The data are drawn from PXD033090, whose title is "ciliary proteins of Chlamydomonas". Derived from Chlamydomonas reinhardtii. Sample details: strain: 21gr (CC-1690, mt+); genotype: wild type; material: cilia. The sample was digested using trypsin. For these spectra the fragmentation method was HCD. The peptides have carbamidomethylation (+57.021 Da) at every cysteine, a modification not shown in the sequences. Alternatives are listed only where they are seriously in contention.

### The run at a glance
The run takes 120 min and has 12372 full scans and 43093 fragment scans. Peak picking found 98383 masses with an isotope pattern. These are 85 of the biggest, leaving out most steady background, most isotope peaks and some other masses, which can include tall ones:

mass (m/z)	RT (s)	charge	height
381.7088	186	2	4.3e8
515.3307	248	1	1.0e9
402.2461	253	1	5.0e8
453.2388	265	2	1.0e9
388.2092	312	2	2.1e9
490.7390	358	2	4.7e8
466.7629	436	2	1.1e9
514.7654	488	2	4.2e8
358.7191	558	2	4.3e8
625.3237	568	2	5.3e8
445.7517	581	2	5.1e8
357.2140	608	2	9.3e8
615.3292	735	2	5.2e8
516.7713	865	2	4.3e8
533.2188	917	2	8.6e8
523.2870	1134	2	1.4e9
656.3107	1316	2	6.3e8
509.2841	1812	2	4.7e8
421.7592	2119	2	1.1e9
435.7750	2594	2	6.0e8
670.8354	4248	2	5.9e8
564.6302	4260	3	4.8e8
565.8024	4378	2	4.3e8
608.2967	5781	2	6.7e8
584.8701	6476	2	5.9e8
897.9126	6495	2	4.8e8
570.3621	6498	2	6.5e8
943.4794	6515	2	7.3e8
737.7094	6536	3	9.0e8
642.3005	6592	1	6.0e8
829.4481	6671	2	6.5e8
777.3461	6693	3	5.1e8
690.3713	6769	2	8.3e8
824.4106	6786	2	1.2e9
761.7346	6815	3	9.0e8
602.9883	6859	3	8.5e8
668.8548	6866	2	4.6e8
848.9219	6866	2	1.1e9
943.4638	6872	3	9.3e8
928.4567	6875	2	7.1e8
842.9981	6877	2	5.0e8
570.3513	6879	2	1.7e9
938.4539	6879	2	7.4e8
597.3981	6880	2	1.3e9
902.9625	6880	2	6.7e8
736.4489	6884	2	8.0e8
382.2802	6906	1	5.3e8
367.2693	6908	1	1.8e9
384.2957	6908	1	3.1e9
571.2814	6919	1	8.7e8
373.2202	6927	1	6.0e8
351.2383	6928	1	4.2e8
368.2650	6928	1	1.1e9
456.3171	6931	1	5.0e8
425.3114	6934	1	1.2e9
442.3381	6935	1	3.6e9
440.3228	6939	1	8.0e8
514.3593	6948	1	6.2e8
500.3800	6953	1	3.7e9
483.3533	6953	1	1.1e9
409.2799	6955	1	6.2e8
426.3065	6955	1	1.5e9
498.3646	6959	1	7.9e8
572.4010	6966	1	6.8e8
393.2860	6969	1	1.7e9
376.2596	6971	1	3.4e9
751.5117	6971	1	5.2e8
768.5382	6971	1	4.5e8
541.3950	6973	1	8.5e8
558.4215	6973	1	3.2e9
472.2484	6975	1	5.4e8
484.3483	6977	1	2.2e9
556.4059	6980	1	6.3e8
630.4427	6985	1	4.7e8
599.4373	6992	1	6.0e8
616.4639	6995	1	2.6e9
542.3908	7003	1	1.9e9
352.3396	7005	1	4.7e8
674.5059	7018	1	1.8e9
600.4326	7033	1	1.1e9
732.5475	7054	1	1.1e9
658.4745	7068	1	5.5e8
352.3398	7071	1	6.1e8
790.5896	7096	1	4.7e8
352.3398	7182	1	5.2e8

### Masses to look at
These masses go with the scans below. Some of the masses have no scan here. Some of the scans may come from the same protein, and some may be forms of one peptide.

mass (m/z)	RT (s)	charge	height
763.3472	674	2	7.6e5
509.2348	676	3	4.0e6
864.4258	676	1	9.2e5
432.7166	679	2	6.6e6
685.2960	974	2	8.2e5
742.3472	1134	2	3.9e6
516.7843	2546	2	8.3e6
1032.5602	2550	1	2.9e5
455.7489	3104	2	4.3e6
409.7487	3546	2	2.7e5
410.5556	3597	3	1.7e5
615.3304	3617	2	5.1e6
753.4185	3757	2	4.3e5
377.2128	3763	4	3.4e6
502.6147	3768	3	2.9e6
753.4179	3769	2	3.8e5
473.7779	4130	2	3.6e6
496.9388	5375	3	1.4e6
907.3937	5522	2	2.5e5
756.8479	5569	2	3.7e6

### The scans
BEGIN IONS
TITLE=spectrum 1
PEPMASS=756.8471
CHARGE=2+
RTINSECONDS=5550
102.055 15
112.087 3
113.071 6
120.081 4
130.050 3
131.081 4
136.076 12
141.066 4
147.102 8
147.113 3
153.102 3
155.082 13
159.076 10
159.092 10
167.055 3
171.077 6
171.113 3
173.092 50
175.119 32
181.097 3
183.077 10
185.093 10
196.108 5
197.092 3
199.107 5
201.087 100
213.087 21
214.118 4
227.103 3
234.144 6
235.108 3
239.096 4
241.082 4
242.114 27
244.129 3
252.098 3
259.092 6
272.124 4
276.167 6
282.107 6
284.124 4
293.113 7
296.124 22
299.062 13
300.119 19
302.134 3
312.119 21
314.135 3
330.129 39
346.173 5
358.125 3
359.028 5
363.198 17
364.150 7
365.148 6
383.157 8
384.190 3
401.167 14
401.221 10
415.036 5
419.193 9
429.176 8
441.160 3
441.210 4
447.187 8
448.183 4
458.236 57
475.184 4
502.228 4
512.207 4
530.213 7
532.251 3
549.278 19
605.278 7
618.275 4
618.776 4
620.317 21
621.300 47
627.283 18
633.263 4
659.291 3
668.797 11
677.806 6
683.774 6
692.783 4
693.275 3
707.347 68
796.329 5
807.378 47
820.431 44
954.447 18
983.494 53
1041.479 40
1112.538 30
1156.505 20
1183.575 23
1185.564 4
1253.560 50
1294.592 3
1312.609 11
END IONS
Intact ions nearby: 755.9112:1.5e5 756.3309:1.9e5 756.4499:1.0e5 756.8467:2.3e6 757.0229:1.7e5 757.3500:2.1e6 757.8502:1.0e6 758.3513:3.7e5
Fragment ions: [(102.055, "imm. E"), (112.087, "imm. R-NH3"), (131.081, "internal SA-CO"), (136.076, "imm. Y"), (141.066, "internal SA-H2O"), (159.076, "internal SA"), (159.092, "imm. W"), (173.092, "a2"), (175.119, "y1"), (183.077, "b2-H2O"), (201.087, "b2"), (241.082, "internal EE-H2O"), (259.092, "internal EE"), (276.167, "y2"), (293.113, "internal EY"), (302.134, "a3"), (312.119, "b3-H2O"), (330.129, "b3"), (346.173, "y3-NH3"), (363.198, "y3"), (364.150, "internal AEY"), (383.157, "b4-H2O"), (401.167, "b4"), (530.213, "b5"), (532.251, "y4-NH3"), (549.278, "y4"), (620.317, "y5"), (693.275, "b6"), (707.347, "y6"), (820.431, "y7"), (983.494, "y8"), (1112.538, "y9"), (1183.575, "y10"), (1312.609, "y11")]
Likeliest peptide: AEEAEYLSAWSTR (90%)
Protein: Trichohyalin-plectin-homology domain-containing protein (CHLRE_02g078550v5, A0A2K3E0E3)

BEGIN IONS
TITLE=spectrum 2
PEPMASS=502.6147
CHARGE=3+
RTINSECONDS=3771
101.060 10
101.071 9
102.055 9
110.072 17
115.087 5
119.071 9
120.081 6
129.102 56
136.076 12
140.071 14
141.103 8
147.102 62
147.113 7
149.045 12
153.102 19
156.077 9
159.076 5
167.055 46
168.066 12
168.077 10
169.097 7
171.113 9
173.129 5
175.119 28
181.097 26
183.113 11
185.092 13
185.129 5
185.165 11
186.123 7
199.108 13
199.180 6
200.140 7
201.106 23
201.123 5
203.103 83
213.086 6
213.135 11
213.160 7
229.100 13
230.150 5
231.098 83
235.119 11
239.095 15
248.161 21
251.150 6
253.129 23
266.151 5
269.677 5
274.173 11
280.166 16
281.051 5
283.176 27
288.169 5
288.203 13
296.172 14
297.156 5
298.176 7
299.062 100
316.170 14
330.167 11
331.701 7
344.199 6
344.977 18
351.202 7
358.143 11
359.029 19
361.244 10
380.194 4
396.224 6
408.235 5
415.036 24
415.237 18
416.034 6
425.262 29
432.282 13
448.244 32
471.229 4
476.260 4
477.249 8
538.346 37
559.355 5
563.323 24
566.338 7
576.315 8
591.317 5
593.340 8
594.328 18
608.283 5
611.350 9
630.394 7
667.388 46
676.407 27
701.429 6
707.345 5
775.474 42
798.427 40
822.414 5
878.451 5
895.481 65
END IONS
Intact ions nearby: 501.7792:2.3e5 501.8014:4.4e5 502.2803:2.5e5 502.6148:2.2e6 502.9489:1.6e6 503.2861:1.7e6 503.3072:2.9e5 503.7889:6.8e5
Fragment ions: [(101.071, "a1"), (102.055, "imm. E"), (110.072, "imm. H"), (168.077, "b2-H2O"), (175.119, "y1"), (213.135, "y3(2+)"), (269.677, "y4(2+)"), (280.166, "internal PTV-H2O"), (283.176, "internal GKP"), (288.203, "y2"), (296.172, "b3-H2O"), (297.156, "b3-NH3"), (298.176, "internal PTV"), (358.143, "internal PME"), (380.194, "internal ELH"), (408.235, "y3-NH3"), (425.262, "y3"), (448.244, "y7(2+)"), (471.229, "internal PMEL"), (538.346, "y4"), (593.340, "b6-H2O"), (594.328, "b6-NH3"), (608.283, "internal PMELH"), (611.350, "b6"), (667.388, "y5"), (798.427, "y6"), (822.414, "b8-NH3"), (878.451, "y7-NH3"), (895.481, "y7")]
Likeliest peptide: QGKPTVPMELHLR (99%)
Protein: Trichohyalin-plectin-homology domain-containing protein (CHLRE_02g078550v5, A0A2K3E0E3)

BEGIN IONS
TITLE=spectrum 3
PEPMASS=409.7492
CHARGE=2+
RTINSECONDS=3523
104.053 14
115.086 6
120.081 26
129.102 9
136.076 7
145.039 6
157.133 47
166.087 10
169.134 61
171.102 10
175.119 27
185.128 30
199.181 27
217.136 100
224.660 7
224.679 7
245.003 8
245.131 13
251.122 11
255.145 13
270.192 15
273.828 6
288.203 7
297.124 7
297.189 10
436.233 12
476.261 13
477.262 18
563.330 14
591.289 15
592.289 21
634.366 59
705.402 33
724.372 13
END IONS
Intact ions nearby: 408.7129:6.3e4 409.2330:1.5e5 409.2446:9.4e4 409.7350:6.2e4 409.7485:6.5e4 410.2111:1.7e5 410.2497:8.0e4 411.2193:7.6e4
Fragment ions: [(120.081, "imm. F"), (157.133, "a2"), (175.119, "y1"), (185.128, "b2"), (270.192, "y2-H2O"), (288.203, "y2"), (563.330, "y4"), (634.366, "y5"), (705.402, "y6")]
Likeliest peptide: LAAFQLR (98%)
Protein: Trichohyalin-plectin-homology domain-containing protein (CHLRE_02g078550v5, A0A2K3E0E3)

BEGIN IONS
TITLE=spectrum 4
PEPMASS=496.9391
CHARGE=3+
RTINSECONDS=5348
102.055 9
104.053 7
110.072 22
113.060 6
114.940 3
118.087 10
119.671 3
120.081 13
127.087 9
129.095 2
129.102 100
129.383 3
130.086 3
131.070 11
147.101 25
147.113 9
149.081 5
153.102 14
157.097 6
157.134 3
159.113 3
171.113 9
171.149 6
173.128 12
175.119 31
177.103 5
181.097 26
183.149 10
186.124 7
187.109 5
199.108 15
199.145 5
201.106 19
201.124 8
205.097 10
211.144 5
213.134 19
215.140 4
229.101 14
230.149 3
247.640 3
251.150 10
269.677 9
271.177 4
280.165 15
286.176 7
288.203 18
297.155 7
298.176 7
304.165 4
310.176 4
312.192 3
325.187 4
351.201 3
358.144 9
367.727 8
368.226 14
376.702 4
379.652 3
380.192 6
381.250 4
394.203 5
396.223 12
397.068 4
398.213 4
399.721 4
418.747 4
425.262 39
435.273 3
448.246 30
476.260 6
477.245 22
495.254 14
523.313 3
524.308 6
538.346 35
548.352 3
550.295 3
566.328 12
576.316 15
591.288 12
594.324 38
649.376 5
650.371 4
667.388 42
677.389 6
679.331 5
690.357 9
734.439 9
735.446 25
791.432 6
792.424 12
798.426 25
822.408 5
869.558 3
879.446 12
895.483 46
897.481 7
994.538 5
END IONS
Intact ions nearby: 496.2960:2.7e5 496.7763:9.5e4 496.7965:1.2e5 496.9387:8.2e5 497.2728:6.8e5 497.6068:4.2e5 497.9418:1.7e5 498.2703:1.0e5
Compared with scan 2, this peptide measures about 17.03 Da lighter. The peaks in common include that scan's y3, y3(2+), y4, y4(2+), y5, y6, y7 and y7(2+). Moved by the same mass: that scan's b6 to 594.324.
Fragment ions: [(102.055, "imm. E"), (104.053, "imm. M"), (110.072, "imm. H"), (149.081, "b3(2+)"), (171.113, "internal PT-CO"), (173.128, "internal TV-CO"), (175.119, "y1"), (181.097, "internal PT-H2O"), (186.124, "internal GK"), (199.108, "internal PT"), (201.106, "internal PM-CO"), (201.124, "internal TV"), (213.134, "y3(2+)"), (229.101, "internal PM"), (251.150, "internal LH"), (269.677, "y4(2+)"), (271.177, "y2-NH3"), (280.165, "internal PTV-H2O"), (288.203, "y2"), (297.155, "b3"), (298.176, "internal PTV"), (358.144, "internal PME"), (380.192, "internal ELH"), (394.203, "b4"), (399.721, "y6(2+)"), (425.262, "y3"), (448.246, "y7(2+)"), (477.245, "b5-H2O"), (495.254, "b5"), (538.346, "y4"), (566.328, "a6"), (576.316, "b6-H2O"), (594.324, "b6"), (649.376, "y5-H2O"), (667.388, "y5"), (798.426, "y6"), (895.483, "y7")]
Likeliest peptide: [-17.0265]-QGKPTVPMELHLR (99%)
Protein: Trichohyalin-plectin-homology domain-containing protein (CHLRE_02g078550v5, A0A2K3E0E3)

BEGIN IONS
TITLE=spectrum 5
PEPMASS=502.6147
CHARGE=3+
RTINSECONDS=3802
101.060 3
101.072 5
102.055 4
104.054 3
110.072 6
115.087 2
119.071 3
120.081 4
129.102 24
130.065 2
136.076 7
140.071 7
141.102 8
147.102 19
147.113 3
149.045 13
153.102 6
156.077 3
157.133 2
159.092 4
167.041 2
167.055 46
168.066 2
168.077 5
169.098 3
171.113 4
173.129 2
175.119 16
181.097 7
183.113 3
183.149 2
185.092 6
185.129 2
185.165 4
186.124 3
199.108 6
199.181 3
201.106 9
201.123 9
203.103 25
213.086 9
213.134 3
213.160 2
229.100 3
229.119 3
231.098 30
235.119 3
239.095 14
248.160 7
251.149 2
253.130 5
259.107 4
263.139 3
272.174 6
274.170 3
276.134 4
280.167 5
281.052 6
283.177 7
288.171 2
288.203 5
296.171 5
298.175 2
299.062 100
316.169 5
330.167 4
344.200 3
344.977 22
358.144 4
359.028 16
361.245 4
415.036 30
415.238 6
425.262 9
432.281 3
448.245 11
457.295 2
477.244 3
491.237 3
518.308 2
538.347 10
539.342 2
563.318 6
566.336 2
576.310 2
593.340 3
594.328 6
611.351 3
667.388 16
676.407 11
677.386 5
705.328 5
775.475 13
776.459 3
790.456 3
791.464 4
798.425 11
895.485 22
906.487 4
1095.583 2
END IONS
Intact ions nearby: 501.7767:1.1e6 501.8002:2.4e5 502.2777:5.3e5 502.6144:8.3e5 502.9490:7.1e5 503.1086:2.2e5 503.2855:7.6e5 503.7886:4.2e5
Same precursor as scan 2. Recurring here: that scan's y2, y3, y3(2+), y4, y5, y6, y7 and y7(2+).
Fragment ions: [(101.072, "a1"), (102.055, "imm. E"), (104.054, "imm. M"), (110.072, "imm. H"), (168.077, "b2-H2O"), (175.119, "y1"), (213.134, "y3(2+)"), (288.203, "y2"), (296.171, "b3-H2O"), (425.262, "y3"), (448.245, "y7(2+)"), (538.347, "y4"), (593.340, "b6-H2O"), (594.328, "b6-NH3"), (611.351, "b6"), (667.388, "y5"), (798.425, "y6"), (895.485, "y7"), (1095.583, "y9")]
Likeliest peptide: QGKPTVPMELHLR (99%)
Protein: Trichohyalin-plectin-homology domain-containing protein (CHLRE_02g078550v5, A0A2K3E0E3)

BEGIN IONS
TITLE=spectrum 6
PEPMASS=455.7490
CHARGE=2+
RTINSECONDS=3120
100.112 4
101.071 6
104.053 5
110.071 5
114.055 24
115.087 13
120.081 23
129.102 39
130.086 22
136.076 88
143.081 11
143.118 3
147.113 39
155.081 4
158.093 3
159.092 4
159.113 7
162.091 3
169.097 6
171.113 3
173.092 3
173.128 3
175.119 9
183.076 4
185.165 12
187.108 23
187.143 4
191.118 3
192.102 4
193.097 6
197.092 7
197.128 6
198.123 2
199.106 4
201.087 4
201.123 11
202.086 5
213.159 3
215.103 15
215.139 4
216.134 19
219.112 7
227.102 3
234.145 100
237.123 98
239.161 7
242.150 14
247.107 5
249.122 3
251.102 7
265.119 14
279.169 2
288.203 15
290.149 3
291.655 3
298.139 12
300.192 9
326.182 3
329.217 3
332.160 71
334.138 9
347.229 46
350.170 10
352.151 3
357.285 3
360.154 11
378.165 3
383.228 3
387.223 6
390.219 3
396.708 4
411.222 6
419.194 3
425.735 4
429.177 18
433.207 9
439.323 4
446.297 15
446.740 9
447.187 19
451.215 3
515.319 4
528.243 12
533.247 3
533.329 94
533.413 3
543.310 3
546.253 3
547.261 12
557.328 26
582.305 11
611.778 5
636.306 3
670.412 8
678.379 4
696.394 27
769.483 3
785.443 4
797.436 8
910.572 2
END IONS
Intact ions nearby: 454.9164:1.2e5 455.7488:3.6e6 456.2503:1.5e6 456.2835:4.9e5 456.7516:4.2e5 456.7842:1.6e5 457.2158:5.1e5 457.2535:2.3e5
Fragment ions: [(114.055, "b1"), (129.102, "y1-H2O"), (130.086, "y1-NH3"), (136.076, "imm. Y"), (147.113, "y1"), (173.128, "internal IS-CO"), (185.165, "internal VI-CO"), (187.108, "a2"), (197.092, "b2-H2O"), (201.123, "internal IS"), (213.159, "internal VI"), (215.103, "b2"), (215.139, "y4-NH3(2+)"), (216.134, "y2-H2O"), (234.145, "y2"), (237.123, "internal TY-CO"), (247.107, "internal TY-H2O"), (251.102, "internal YS"), (265.119, "internal TY"), (300.192, "internal SVI"), (329.217, "y3-H2O"), (334.138, "internal TYS-H2O"), (347.229, "y3"), (350.170, "a3"), (352.151, "internal TYS"), (360.154, "b3-H2O"), (378.165, "b3"), (387.223, "internal SVIS"), (390.219, "y7-H2O(2+)"), (446.297, "y4"), (446.740, "prec-H2O(2+)"), (447.187, "b4-H2O"), (451.215, "internal TYSV"), (515.319, "y5-H2O"), (533.329, "y5"), (546.253, "b5-H2O"), (678.379, "y6-H2O"), (696.394, "y6"), (797.436, "y7")]
Likeliest peptide: [+42.0106]-ATYSVISK (99%)
Protein: Trichohyalin-plectin-homology domain-containing protein (CHLRE_02g078550v5, A0A2K3E0E3)

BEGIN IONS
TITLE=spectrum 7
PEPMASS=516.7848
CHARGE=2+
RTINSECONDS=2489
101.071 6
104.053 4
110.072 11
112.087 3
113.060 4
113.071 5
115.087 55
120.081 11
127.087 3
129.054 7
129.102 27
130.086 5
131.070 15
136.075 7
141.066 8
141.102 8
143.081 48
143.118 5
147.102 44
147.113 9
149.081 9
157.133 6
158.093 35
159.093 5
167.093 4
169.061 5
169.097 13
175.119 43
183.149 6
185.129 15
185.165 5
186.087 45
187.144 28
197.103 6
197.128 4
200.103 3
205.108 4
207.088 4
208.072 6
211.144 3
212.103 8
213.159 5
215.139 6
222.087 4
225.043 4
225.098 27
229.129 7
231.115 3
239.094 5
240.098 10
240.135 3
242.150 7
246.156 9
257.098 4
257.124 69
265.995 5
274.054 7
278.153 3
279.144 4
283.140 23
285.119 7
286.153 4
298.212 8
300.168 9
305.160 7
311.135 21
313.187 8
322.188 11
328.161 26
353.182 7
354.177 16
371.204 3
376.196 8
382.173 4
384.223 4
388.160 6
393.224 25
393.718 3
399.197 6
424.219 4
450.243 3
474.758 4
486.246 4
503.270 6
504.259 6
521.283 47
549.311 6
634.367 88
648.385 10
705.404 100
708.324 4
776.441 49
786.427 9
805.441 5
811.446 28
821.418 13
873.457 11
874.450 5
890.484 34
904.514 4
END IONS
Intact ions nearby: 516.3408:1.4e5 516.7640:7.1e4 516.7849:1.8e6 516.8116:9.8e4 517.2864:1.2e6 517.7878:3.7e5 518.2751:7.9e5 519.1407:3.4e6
Fragment ions: [(101.071, "imm. Q"), (112.087, "imm. R-NH3"), (115.087, "a2"), (120.081, "imm. F"), (143.081, "b2"), (157.133, "internal AL-CO"), (158.093, "y1-NH3"), (175.119, "y1"), (185.129, "internal AL"), (186.087, "internal AN"), (200.103, "internal QA"), (229.129, "a3"), (240.098, "b3-NH3"), (242.150, "internal LQ"), (257.124, "b3"), (300.168, "a4"), (305.160, "y2-NH3"), (311.135, "b4-NH3"), (313.187, "internal ALQ"), (322.188, "y2"), (328.161, "b4"), (371.204, "a5"), (376.196, "y3-NH3"), (382.173, "b5-NH3"), (384.223, "internal AALQ"), (393.224, "y3"), (399.197, "b5"), (503.270, "y4-H2O"), (504.259, "y4-NH3"), (521.283, "y4"), (634.367, "y5"), (705.404, "y6"), (776.441, "y7"), (873.457, "y8-NH3"), (890.484, "y8")]
Likeliest peptide: AANAALQAFR (99%)
Protein: Trichohyalin-plectin-homology domain-containing protein (CHLRE_02g078550v5, A0A2K3E0E3)

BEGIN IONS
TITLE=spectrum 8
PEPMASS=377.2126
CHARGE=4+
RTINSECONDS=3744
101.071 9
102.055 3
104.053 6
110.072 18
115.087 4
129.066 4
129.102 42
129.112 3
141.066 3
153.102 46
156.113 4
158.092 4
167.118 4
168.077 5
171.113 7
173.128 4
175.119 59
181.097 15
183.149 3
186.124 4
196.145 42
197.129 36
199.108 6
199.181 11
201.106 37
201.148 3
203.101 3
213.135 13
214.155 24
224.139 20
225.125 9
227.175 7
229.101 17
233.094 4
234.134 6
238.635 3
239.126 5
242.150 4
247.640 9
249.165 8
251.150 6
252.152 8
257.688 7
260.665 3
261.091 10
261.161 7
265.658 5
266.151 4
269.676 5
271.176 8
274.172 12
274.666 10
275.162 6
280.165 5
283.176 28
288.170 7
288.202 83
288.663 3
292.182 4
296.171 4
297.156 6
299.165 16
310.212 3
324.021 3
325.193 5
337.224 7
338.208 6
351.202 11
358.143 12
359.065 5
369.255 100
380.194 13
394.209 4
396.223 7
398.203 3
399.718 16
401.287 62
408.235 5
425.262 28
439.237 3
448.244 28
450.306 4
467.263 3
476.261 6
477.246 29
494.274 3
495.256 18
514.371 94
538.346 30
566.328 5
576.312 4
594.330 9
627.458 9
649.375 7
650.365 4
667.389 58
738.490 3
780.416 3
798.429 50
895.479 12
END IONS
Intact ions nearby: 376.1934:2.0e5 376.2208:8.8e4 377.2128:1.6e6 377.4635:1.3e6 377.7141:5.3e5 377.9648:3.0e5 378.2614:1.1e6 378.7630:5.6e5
Same neutral mass as scan 2, at another charge and at about the same time. The peaks in common include that scan's y3, y3(2+), y4, y4(2+), y5, y6, y7 and y7(2+).
Fragment ions: [(101.071, "a1"), (102.055, "imm. E"), (104.053, "imm. M"), (110.072, "imm. H"), (129.112, "imm. R"), (158.092, "a2"), (168.077, "b2-H2O"), (175.119, "y1"), (213.135, "y3(2+)"), (247.640, "b5-H2O(2+)"), (261.161, "y4-NH3(2+)"), (269.676, "y4(2+)"), (271.176, "y2-NH3"), (283.176, "internal GKP"), (288.202, "y2"), (296.171, "b3-H2O"), (297.156, "b3-NH3"), (299.165, "y7(3+)"), (325.193, "y5-H2O(2+)"), (358.143, "internal PME"), (380.194, "internal ELH"), (394.209, "b4-NH3"), (399.718, "y6(2+)"), (408.235, "y3-NH3"), (425.262, "y3"), (439.237, "y7-H2O(2+)"), (448.244, "y7(2+)"), (494.274, "b5-H2O"), (495.256, "b5-NH3"), (538.346, "y4"), (594.330, "b6-NH3"), (649.375, "y5-H2O"), (650.365, "y5-NH3"), (667.389, "y5"), (780.416, "y6-H2O"), (798.429, "y6"), (895.479, "y7")]
Likeliest peptide: QGKPTVPMELHLR (99%)
Protein: Trichohyalin-plectin-homology domain-containing protein (CHLRE_02g078550v5, A0A2K3E0E3)

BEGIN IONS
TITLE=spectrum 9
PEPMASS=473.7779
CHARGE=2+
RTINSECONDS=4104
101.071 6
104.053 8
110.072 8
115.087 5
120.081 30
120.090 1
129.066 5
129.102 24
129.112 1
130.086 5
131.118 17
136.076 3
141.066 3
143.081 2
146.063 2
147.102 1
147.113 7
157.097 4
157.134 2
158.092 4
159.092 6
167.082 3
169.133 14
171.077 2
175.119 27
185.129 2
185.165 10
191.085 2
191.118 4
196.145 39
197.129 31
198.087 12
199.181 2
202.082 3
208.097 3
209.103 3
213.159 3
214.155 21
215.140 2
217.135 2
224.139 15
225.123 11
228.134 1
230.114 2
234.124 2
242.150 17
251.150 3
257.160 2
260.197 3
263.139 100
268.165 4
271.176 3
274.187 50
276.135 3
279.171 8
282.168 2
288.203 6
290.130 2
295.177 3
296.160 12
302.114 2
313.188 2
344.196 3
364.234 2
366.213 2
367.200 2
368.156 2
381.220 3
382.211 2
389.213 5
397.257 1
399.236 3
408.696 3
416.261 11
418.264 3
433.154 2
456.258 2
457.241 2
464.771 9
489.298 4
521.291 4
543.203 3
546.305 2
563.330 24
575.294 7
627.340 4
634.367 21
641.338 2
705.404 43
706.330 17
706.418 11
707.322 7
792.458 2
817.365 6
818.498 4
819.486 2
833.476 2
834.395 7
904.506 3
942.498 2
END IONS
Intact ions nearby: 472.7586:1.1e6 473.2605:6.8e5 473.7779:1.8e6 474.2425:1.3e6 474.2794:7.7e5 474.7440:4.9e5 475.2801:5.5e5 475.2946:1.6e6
Against scan 3, the neutral mass is about 128.06 Da heavier. Shared peaks include that scan's y1, y2, y4, y5 and y6. Shifted by that mass: scan 3's b2 to 313.188 (b3 here).
Fragment ions: [(101.071, "a1"), (120.081, "imm. F"), (129.112, "imm. R"), (158.092, "y1-NH3"), (175.119, "y1"), (214.155, "a2"), (224.139, "b2-H2O"), (225.123, "b2-NH3"), (242.150, "b2"), (271.176, "y2-NH3"), (282.168, "y4(2+)"), (288.203, "y2"), (295.177, "b3-H2O"), (296.160, "b3-NH3"), (313.188, "b3"), (366.213, "b4-H2O"), (367.200, "b4-NH3"), (399.236, "y3-NH3"), (416.261, "y3"), (464.771, "prec-H2O(2+)"), (546.305, "y4-NH3"), (563.330, "y4"), (634.367, "y5"), (641.338, "b6-H2O"), (705.404, "y6")]
Likeliest peptide: QLAAFQLR (99%)
Protein: Trichohyalin-plectin-homology domain-containing protein (CHLRE_02g078550v5, A0A2K3E0E3)
Likely co-fragmented peptide: IQMWDVR/2 at m/z 474.24, with y2 274.187, y3 389.213, y4 575.294, y5 706.330, y6 834.395

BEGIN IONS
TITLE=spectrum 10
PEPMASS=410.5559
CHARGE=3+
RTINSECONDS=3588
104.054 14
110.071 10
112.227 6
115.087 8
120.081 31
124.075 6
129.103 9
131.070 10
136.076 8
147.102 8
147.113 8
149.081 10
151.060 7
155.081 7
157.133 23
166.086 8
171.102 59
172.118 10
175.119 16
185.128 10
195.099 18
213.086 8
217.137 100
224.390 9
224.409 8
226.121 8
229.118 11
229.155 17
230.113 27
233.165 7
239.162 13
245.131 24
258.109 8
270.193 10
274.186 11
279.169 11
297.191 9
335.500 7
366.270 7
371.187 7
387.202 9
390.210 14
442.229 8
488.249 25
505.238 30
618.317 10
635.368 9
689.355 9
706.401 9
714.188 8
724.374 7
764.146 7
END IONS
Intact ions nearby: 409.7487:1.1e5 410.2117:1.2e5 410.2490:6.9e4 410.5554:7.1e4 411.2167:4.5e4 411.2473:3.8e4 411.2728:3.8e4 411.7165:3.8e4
Fragment ions: [(115.087, "a2"), (175.119, "y1"), (230.113, "a3"), (258.109, "b3"), (371.187, "b4"), (390.210, "y3"), (442.229, "b5"), (505.238, "y4"), (618.317, "y5"), (689.355, "y6")]
Likeliest peptide: AADLAVAIDQSR (99%)
Protein: Trichohyalin-plectin-homology domain-containing protein (CHLRE_02g078550v5, A0A2K3E0E3)

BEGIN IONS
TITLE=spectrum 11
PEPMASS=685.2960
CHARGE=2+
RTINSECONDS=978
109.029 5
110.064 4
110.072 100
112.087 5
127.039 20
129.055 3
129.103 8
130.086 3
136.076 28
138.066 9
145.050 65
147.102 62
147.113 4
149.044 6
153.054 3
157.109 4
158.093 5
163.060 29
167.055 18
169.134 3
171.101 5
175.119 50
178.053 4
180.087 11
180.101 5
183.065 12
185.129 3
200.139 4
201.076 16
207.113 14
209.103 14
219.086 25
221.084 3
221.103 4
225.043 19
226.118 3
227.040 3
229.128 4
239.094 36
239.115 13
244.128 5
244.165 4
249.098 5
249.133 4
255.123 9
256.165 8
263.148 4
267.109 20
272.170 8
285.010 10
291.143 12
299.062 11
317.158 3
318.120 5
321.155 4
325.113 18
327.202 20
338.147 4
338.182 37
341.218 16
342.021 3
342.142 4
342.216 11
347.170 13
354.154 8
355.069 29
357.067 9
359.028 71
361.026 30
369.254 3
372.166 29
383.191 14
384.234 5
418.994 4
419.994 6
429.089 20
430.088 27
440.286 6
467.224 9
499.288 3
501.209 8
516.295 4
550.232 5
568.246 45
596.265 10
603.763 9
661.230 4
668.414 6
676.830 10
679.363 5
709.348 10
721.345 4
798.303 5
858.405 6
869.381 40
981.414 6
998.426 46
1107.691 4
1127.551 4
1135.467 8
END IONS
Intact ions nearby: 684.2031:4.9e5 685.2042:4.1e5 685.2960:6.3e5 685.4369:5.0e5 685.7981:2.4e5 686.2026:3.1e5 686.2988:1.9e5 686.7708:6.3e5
Fragment ions: [(110.072, "imm. H"), (112.087, "imm. R-NH3"), (136.076, "imm. Y"), (157.109, "y1-H2O"), (158.093, "y1-NH3"), (175.119, "y1"), (207.113, "a2"), (321.155, "y2-NH3"), (338.147, "internal AHE"), (338.182, "y2"), (354.154, "b3-H2O"), (372.166, "b3"), (467.224, "y3"), (501.209, "b4"), (568.246, "y8(2+)"), (596.265, "y4"), (603.763, "y9(2+)"), (709.348, "y5"), (869.381, "y6"), (998.426, "y7")]
Likeliest peptide: YAHECIEEYR (99%)
Protein: Trichohyalin-plectin-homology domain-containing protein (CHLRE_02g078550v5, A0A2K3E0E3)

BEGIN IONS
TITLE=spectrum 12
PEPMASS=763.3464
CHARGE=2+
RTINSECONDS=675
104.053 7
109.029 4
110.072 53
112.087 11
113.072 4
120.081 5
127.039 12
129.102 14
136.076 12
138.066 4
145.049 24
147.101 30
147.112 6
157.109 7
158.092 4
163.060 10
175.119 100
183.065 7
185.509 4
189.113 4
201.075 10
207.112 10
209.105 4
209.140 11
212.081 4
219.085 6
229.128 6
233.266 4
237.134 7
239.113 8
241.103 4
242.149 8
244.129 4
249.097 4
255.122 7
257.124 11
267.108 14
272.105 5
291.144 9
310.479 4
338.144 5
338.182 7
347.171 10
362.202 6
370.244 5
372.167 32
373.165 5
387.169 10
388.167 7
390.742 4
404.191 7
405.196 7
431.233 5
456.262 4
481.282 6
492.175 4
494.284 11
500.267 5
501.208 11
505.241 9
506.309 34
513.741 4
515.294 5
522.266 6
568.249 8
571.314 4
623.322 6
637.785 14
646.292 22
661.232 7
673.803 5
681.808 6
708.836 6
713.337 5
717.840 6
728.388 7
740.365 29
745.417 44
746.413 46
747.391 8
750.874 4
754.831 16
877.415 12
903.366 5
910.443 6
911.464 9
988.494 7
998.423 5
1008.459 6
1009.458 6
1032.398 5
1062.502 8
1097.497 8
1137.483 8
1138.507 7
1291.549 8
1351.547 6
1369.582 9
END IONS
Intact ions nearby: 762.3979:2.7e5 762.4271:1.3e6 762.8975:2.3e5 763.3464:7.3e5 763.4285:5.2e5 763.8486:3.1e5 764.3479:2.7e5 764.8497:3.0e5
Against scan 11, the neutral mass is about 156.10 Da heavier. The peaks in common include scan 11's b3, b4 and y1. Shifted by that mass, divided by the ion's charge: scan 11's y2 to 494.284 (y3 here), y3 to 623.322 (y4 here), y8(2+) to 646.292 (y9(2+) here), y9(2+) to 681.808 (y10(2+) here).
Fragment ions: [(110.072, "imm. H"), (112.087, "imm. R-NH3"), (136.076, "imm. Y"), (157.109, "y1-H2O"), (158.092, "y1-NH3"), (175.119, "y1"), (207.112, "a2"), (338.144, "internal AHE"), (372.167, "b3"), (494.284, "y3"), (501.208, "b4"), (623.322, "y4"), (637.785, "y9-NH3(2+)"), (646.292, "y9(2+)"), (661.232, "b5"), (681.808, "y10(2+)"), (754.831, "prec-NH3(2+)"), (903.366, "b7"), (1008.459, "y7-NH3"), (1009.458, "y7-NH3 13C"), (1032.398, "b8"), (1137.483, "y8-NH3"), (1351.547, "b10")]
Likeliest peptide: YAHECIEEYRR (99%)
Protein: Trichohyalin-plectin-homology domain-containing protein (CHLRE_02g078550v5, A0A2K3E0E3)

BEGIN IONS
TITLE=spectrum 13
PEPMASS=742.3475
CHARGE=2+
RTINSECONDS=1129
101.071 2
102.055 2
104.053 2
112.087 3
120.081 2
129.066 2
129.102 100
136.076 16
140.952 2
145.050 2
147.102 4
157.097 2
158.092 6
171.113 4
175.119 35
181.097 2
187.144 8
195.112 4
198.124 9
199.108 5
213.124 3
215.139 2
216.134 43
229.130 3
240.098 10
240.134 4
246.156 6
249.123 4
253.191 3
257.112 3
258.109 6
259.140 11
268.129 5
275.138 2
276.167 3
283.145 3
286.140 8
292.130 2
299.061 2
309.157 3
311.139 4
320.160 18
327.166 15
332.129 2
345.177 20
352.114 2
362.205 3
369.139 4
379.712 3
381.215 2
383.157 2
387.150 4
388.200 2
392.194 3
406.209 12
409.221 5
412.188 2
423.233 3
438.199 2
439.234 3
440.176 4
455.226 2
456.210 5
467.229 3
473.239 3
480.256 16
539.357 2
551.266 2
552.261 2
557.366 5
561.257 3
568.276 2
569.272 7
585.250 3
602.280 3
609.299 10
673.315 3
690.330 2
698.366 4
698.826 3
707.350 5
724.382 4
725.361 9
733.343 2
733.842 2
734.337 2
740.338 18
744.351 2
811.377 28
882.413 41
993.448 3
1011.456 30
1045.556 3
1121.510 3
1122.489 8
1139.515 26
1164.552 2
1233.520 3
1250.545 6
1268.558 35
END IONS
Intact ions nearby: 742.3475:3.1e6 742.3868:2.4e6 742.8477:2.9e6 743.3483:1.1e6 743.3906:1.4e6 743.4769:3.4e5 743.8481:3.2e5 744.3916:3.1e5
Fragment ions: [(101.071, "imm. Q"), (102.055, "imm. E"), (104.053, "imm. M"), (112.087, "imm. R-NH3"), (136.076, "imm. Y"), (158.092, "y1-NH3"), (175.119, "y1"), (198.124, "b2-H2O"), (199.108, "b2-NH3"), (216.134, "b2"), (229.130, "y2-NH3"), (240.098, "internal EQ-H2O"), (246.156, "y2"), (258.109, "internal EQ"), (327.166, "b3-H2O"), (332.129, "internal AME"), (345.177, "b3"), (369.139, "internal EQE-H2O"), (387.150, "internal EQE"), (392.194, "y3-NH3"), (409.221, "y3"), (438.199, "b8(2+)"), (455.226, "b4-H2O"), (456.210, "b4-NH3"), (473.239, "b4"), (480.256, "y4"), (561.257, "y10-H2O(2+)"), (585.250, "b5-NH3"), (602.280, "b5"), (609.299, "y5"), (673.315, "b6"), (698.826, "y12(2+)"), (733.343, "prec-H2O(2+)"), (733.842, "prec-H2O(2+) 13C"), (734.337, "prec-H2O(2+) 13C2"), (740.338, "y6"), (744.351, "b7"), (811.377, "y7"), (882.413, "y8"), (993.448, "y9-H2O"), (1011.456, "y9"), (1121.510, "y10-H2O"), (1122.489, "y10-NH3"), (1139.515, "y10"), (1250.545, "y11-H2O"), (1268.558, "y11")]
Likeliest peptide: SKEQEAAMEAYAR (99%)
Protein: Trichohyalin-plectin-homology domain-containing protein (CHLRE_02g078550v5, A0A2K3E0E3)

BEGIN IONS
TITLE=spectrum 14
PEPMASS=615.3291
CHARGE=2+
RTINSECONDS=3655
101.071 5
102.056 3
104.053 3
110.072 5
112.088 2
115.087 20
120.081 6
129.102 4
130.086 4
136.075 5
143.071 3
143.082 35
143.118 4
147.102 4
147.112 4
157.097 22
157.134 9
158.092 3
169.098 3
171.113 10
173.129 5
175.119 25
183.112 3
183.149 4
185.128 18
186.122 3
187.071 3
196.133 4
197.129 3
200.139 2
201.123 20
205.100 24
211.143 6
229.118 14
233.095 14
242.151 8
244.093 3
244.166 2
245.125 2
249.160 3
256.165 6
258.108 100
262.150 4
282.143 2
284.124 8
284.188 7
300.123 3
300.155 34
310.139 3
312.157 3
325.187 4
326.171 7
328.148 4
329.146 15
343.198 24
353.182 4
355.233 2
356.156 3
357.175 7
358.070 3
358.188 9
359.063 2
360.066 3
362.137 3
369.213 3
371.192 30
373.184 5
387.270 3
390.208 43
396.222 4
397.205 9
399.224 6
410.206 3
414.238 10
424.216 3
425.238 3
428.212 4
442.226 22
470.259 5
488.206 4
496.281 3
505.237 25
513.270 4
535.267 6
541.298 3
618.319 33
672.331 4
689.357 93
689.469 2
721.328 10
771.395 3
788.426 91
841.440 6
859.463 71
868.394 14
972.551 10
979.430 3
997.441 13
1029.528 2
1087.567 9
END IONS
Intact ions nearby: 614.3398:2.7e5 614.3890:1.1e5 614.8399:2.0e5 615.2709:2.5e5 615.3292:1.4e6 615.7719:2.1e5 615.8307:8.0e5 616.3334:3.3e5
Same neutral mass as scan 10, at another charge. Recurring here: scan 10's b3, b4, b5, y1, y3, y4, y5 and y6.
Fragment ions: [(101.071, "imm. Q"), (112.088, "imm. R-NH3"), (115.087, "a2"), (143.082, "b2"), (143.118, "internal AV-CO"), (157.134, "internal LA-CO"), (158.092, "y1-NH3"), (171.113, "internal AV"), (175.119, "y1"), (185.128, "internal LA"), (187.071, "internal AD"), (201.123, "internal DL-CO"), (229.118, "internal DL"), (242.151, "internal AVA"), (244.093, "internal DQ"), (245.125, "y2-NH3"), (258.108, "b3"), (262.150, "y2"), (300.155, "internal ADL"), (343.198, "a4"), (353.182, "b4-H2O"), (355.233, "internal LAVA"), (357.175, "internal IDQ"), (371.192, "b4"), (373.184, "y3-NH3"), (390.208, "y3"), (399.224, "internal DLAV"), (414.238, "a5"), (424.216, "b5-H2O"), (428.212, "internal AIDQ"), (442.226, "b5"), (488.206, "y4-NH3"), (505.237, "y4"), (541.298, "b6"), (618.319, "y5"), (672.331, "y6-NH3"), (689.357, "y6"), (771.395, "y7-NH3"), (788.426, "y7"), (859.463, "y8"), (972.551, "y9"), (1087.567, "y10")]
Likeliest peptide: AADLAVAIDQSR (99%)
Protein: Trichohyalin-plectin-homology domain-containing protein (CHLRE_02g078550v5, A0A2K3E0E3)

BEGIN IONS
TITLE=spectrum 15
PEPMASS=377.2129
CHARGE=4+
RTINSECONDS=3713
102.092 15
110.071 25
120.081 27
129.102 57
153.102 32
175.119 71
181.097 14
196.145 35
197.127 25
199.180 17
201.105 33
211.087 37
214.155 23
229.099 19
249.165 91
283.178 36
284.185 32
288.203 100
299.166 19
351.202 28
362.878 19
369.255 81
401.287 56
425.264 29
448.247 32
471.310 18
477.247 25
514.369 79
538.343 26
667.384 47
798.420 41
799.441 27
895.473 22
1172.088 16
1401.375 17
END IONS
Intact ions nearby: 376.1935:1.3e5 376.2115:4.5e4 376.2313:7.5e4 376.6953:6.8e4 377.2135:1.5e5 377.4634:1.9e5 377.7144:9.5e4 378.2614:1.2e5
Same neutral mass as scan 2, in a different charge state. The peaks in common include that scan's y1, y2, y3, y4, y5, y6, y7 and y7(2+).
Fragment ions: [(110.071, "imm. H"), (175.119, "y1"), (283.178, "internal GKP"), (288.203, "y2"), (299.166, "y7(3+)"), (425.264, "y3"), (448.247, "y7(2+)"), (538.343, "y4"), (667.384, "y5"), (798.420, "y6"), (895.473, "y7")]
Likeliest peptide: QGKPTVPMELHLR (99%)
Protein: Trichohyalin-plectin-homology domain-containing protein (CHLRE_02g078550v5, A0A2K3E0E3)

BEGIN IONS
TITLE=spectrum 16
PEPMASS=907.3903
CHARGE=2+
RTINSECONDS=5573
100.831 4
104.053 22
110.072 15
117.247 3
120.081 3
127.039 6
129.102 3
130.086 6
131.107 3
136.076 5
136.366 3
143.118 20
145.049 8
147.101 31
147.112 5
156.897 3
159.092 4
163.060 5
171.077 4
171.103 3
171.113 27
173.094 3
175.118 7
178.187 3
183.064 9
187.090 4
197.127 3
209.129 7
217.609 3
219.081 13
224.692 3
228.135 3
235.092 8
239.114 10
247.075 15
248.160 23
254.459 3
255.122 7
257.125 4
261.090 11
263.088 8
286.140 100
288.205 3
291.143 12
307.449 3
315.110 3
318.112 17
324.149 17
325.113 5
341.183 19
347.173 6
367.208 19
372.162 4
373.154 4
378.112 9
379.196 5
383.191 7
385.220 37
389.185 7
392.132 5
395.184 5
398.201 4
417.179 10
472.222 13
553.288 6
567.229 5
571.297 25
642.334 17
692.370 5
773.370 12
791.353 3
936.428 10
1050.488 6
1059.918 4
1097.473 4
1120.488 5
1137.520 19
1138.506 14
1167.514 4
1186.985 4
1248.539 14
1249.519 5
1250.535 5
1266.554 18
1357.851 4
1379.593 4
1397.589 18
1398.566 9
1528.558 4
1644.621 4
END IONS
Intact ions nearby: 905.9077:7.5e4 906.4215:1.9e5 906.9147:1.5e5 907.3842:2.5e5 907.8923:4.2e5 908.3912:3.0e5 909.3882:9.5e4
Fragment ions: [(104.053, "imm. M"), (110.072, "imm. H"), (129.102, "y1-H2O"), (130.086, "y1-NH3"), (136.076, "imm. Y"), (143.118, "a2"), (147.112, "y1"), (159.092, "imm. W"), (171.113, "b2"), (219.081, "internal DM-CO"), (235.092, "internal MM-CO"), (239.114, "internal HT"), (247.075, "internal DM"), (248.160, "y2"), (261.090, "internal ME"), (263.088, "internal MM"), (286.140, "b3"), (318.112, "internal ADM"), (367.208, "y3-H2O"), (378.112, "internal DMM"), (385.220, "y3"), (389.185, "a4"), (392.132, "internal MME"), (395.184, "internal AWH"), (417.179, "b4"), (553.288, "y4-H2O"), (571.297, "y4"), (642.334, "y5"), (773.370, "y6"), (936.428, "y7"), (1050.488, "y8"), (1120.488, "y9-NH3"), (1137.520, "y9"), (1248.539, "y10-H2O"), (1249.519, "y10-NH3"), (1266.554, "y10"), (1379.593, "y11-H2O"), (1397.589, "y11")]
Likeliest peptide: VADMMESNYMAWHTK (99%)
Protein: Trichohyalin-plectin-homology domain-containing protein (CHLRE_02g078550v5, A0A2K3E0E3)

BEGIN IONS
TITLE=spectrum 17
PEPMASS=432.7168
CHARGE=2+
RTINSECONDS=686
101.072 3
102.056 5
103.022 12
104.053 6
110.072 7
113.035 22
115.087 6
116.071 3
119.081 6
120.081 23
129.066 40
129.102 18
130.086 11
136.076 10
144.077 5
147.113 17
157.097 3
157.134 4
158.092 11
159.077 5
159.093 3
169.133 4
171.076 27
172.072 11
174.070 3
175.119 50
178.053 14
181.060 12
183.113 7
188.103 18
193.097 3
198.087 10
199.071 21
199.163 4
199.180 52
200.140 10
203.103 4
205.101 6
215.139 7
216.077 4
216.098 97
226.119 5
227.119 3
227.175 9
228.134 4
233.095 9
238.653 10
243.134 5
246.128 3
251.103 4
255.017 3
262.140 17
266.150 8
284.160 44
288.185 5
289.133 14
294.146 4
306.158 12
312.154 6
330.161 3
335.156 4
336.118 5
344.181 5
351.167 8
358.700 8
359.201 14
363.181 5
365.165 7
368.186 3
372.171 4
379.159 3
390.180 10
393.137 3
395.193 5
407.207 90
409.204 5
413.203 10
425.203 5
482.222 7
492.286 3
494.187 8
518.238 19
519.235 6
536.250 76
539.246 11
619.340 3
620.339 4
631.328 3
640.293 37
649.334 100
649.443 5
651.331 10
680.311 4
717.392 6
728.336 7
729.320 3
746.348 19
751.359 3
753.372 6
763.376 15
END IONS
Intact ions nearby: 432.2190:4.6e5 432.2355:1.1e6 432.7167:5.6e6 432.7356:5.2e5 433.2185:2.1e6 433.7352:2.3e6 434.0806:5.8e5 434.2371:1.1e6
Fragment ions: [(102.056, "imm. E"), (104.053, "imm. M"), (158.092, "y1-NH3"), (175.119, "y1"), (188.103, "a2"), (198.087, "b2-H2O"), (199.071, "b2-NH3"), (200.140, "internal NL-CO"), (205.101, "internal TM-CO"), (215.139, "internal LE-CO"), (216.098, "b2"), (228.134, "internal NL"), (233.095, "internal TM"), (243.134, "internal LE"), (289.133, "y2-NH3"), (306.158, "y2"), (312.154, "b3-NH3"), (344.181, "internal LET"), (390.180, "y3-NH3"), (407.207, "y3"), (518.238, "y4-H2O"), (536.250, "y4"), (631.328, "y5-H2O"), (649.334, "y5"), (746.348, "y6-NH3"), (763.376, "y6")]
Likeliest peptide: TNLETMR (99%)
Protein: Trichohyalin-plectin-homology domain-containing protein (CHLRE_02g078550v5, A0A2K3E0E3)

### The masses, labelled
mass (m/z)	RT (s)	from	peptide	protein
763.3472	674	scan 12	YAHECIEEYRR	Trichohyalin-plectin-homology domain-containing protein (A0A2K3E0E3)
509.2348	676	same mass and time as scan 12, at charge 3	YAHECIEEYRR	Trichohyalin-plectin-homology domain-containing protein (A0A2K3E0E3)
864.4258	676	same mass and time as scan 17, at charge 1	TNLETMR	Trichohyalin-plectin-homology domain-containing protein (A0A2K3E0E3)
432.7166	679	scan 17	TNLETMR	Trichohyalin-plectin-homology domain-containing protein (A0A2K3E0E3)
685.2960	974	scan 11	YAHECIEEYR	Trichohyalin-plectin-homology domain-containing protein (A0A2K3E0E3)
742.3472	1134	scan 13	SKEQEAAMEAYAR	Trichohyalin-plectin-homology domain-containing protein (A0A2K3E0E3)
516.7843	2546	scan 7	AANAALQAFR	Trichohyalin-plectin-homology domain-containing protein (A0A2K3E0E3)
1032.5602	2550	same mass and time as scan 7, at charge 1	AANAALQAFR	Trichohyalin-plectin-homology domain-containing protein (A0A2K3E0E3)
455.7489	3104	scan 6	[+42.0106]-ATYSVISK	Trichohyalin-plectin-homology domain-containing protein (A0A2K3E0E3)
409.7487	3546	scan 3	LAAFQLR	Trichohyalin-plectin-homology domain-containing protein (A0A2K3E0E3)
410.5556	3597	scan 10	AADLAVAIDQSR	Trichohyalin-plectin-homology domain-containing protein (A0A2K3E0E3)
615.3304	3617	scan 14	AADLAVAIDQSR	Trichohyalin-plectin-homology domain-containing protein (A0A2K3E0E3)
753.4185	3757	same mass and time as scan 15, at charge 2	QGKPTVPMELHLR	Trichohyalin-plectin-homology domain-containing protein (A0A2K3E0E3)
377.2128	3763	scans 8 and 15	QGKPTVPMELHLR	Trichohyalin-plectin-homology domain-containing protein (A0A2K3E0E3)
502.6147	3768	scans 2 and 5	QGKPTVPMELHLR	Trichohyalin-plectin-homology domain-containing protein (A0A2K3E0E3)
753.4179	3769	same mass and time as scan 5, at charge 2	QGKPTVPMELHLR	Trichohyalin-plectin-homology domain-containing protein (A0A2K3E0E3)
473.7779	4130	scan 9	QLAAFQLR	Trichohyalin-plectin-homology domain-containing protein (A0A2K3E0E3)
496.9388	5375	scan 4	[-17.0265]-QGKPTVPMELHLR	Trichohyalin-plectin-homology domain-containing protein (A0A2K3E0E3)
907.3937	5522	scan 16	VADMMESNYMAWHTK	Trichohyalin-plectin-homology domain-containing protein (A0A2K3E0E3)
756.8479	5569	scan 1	AEEAEYLSAWSTR	Trichohyalin-plectin-homology domain-containing protein (A0A2K3E0E3)

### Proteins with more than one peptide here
- Scans 1, 2, 3, 4, 5, 6, 7, 8, 9, 10, 11, 12, 13, 14, 15, 16 and 17: 12 peptides of Trichohyalin-plectin-homology domain-containing protein (CHLRE_02g078550v5, A0A2K3E0E3). These scans cover residues 2-9, 230-239, 246-258, 285-299, 326-337, 353-365, 386-393, 430-453 and 456-462 of its 462 residues.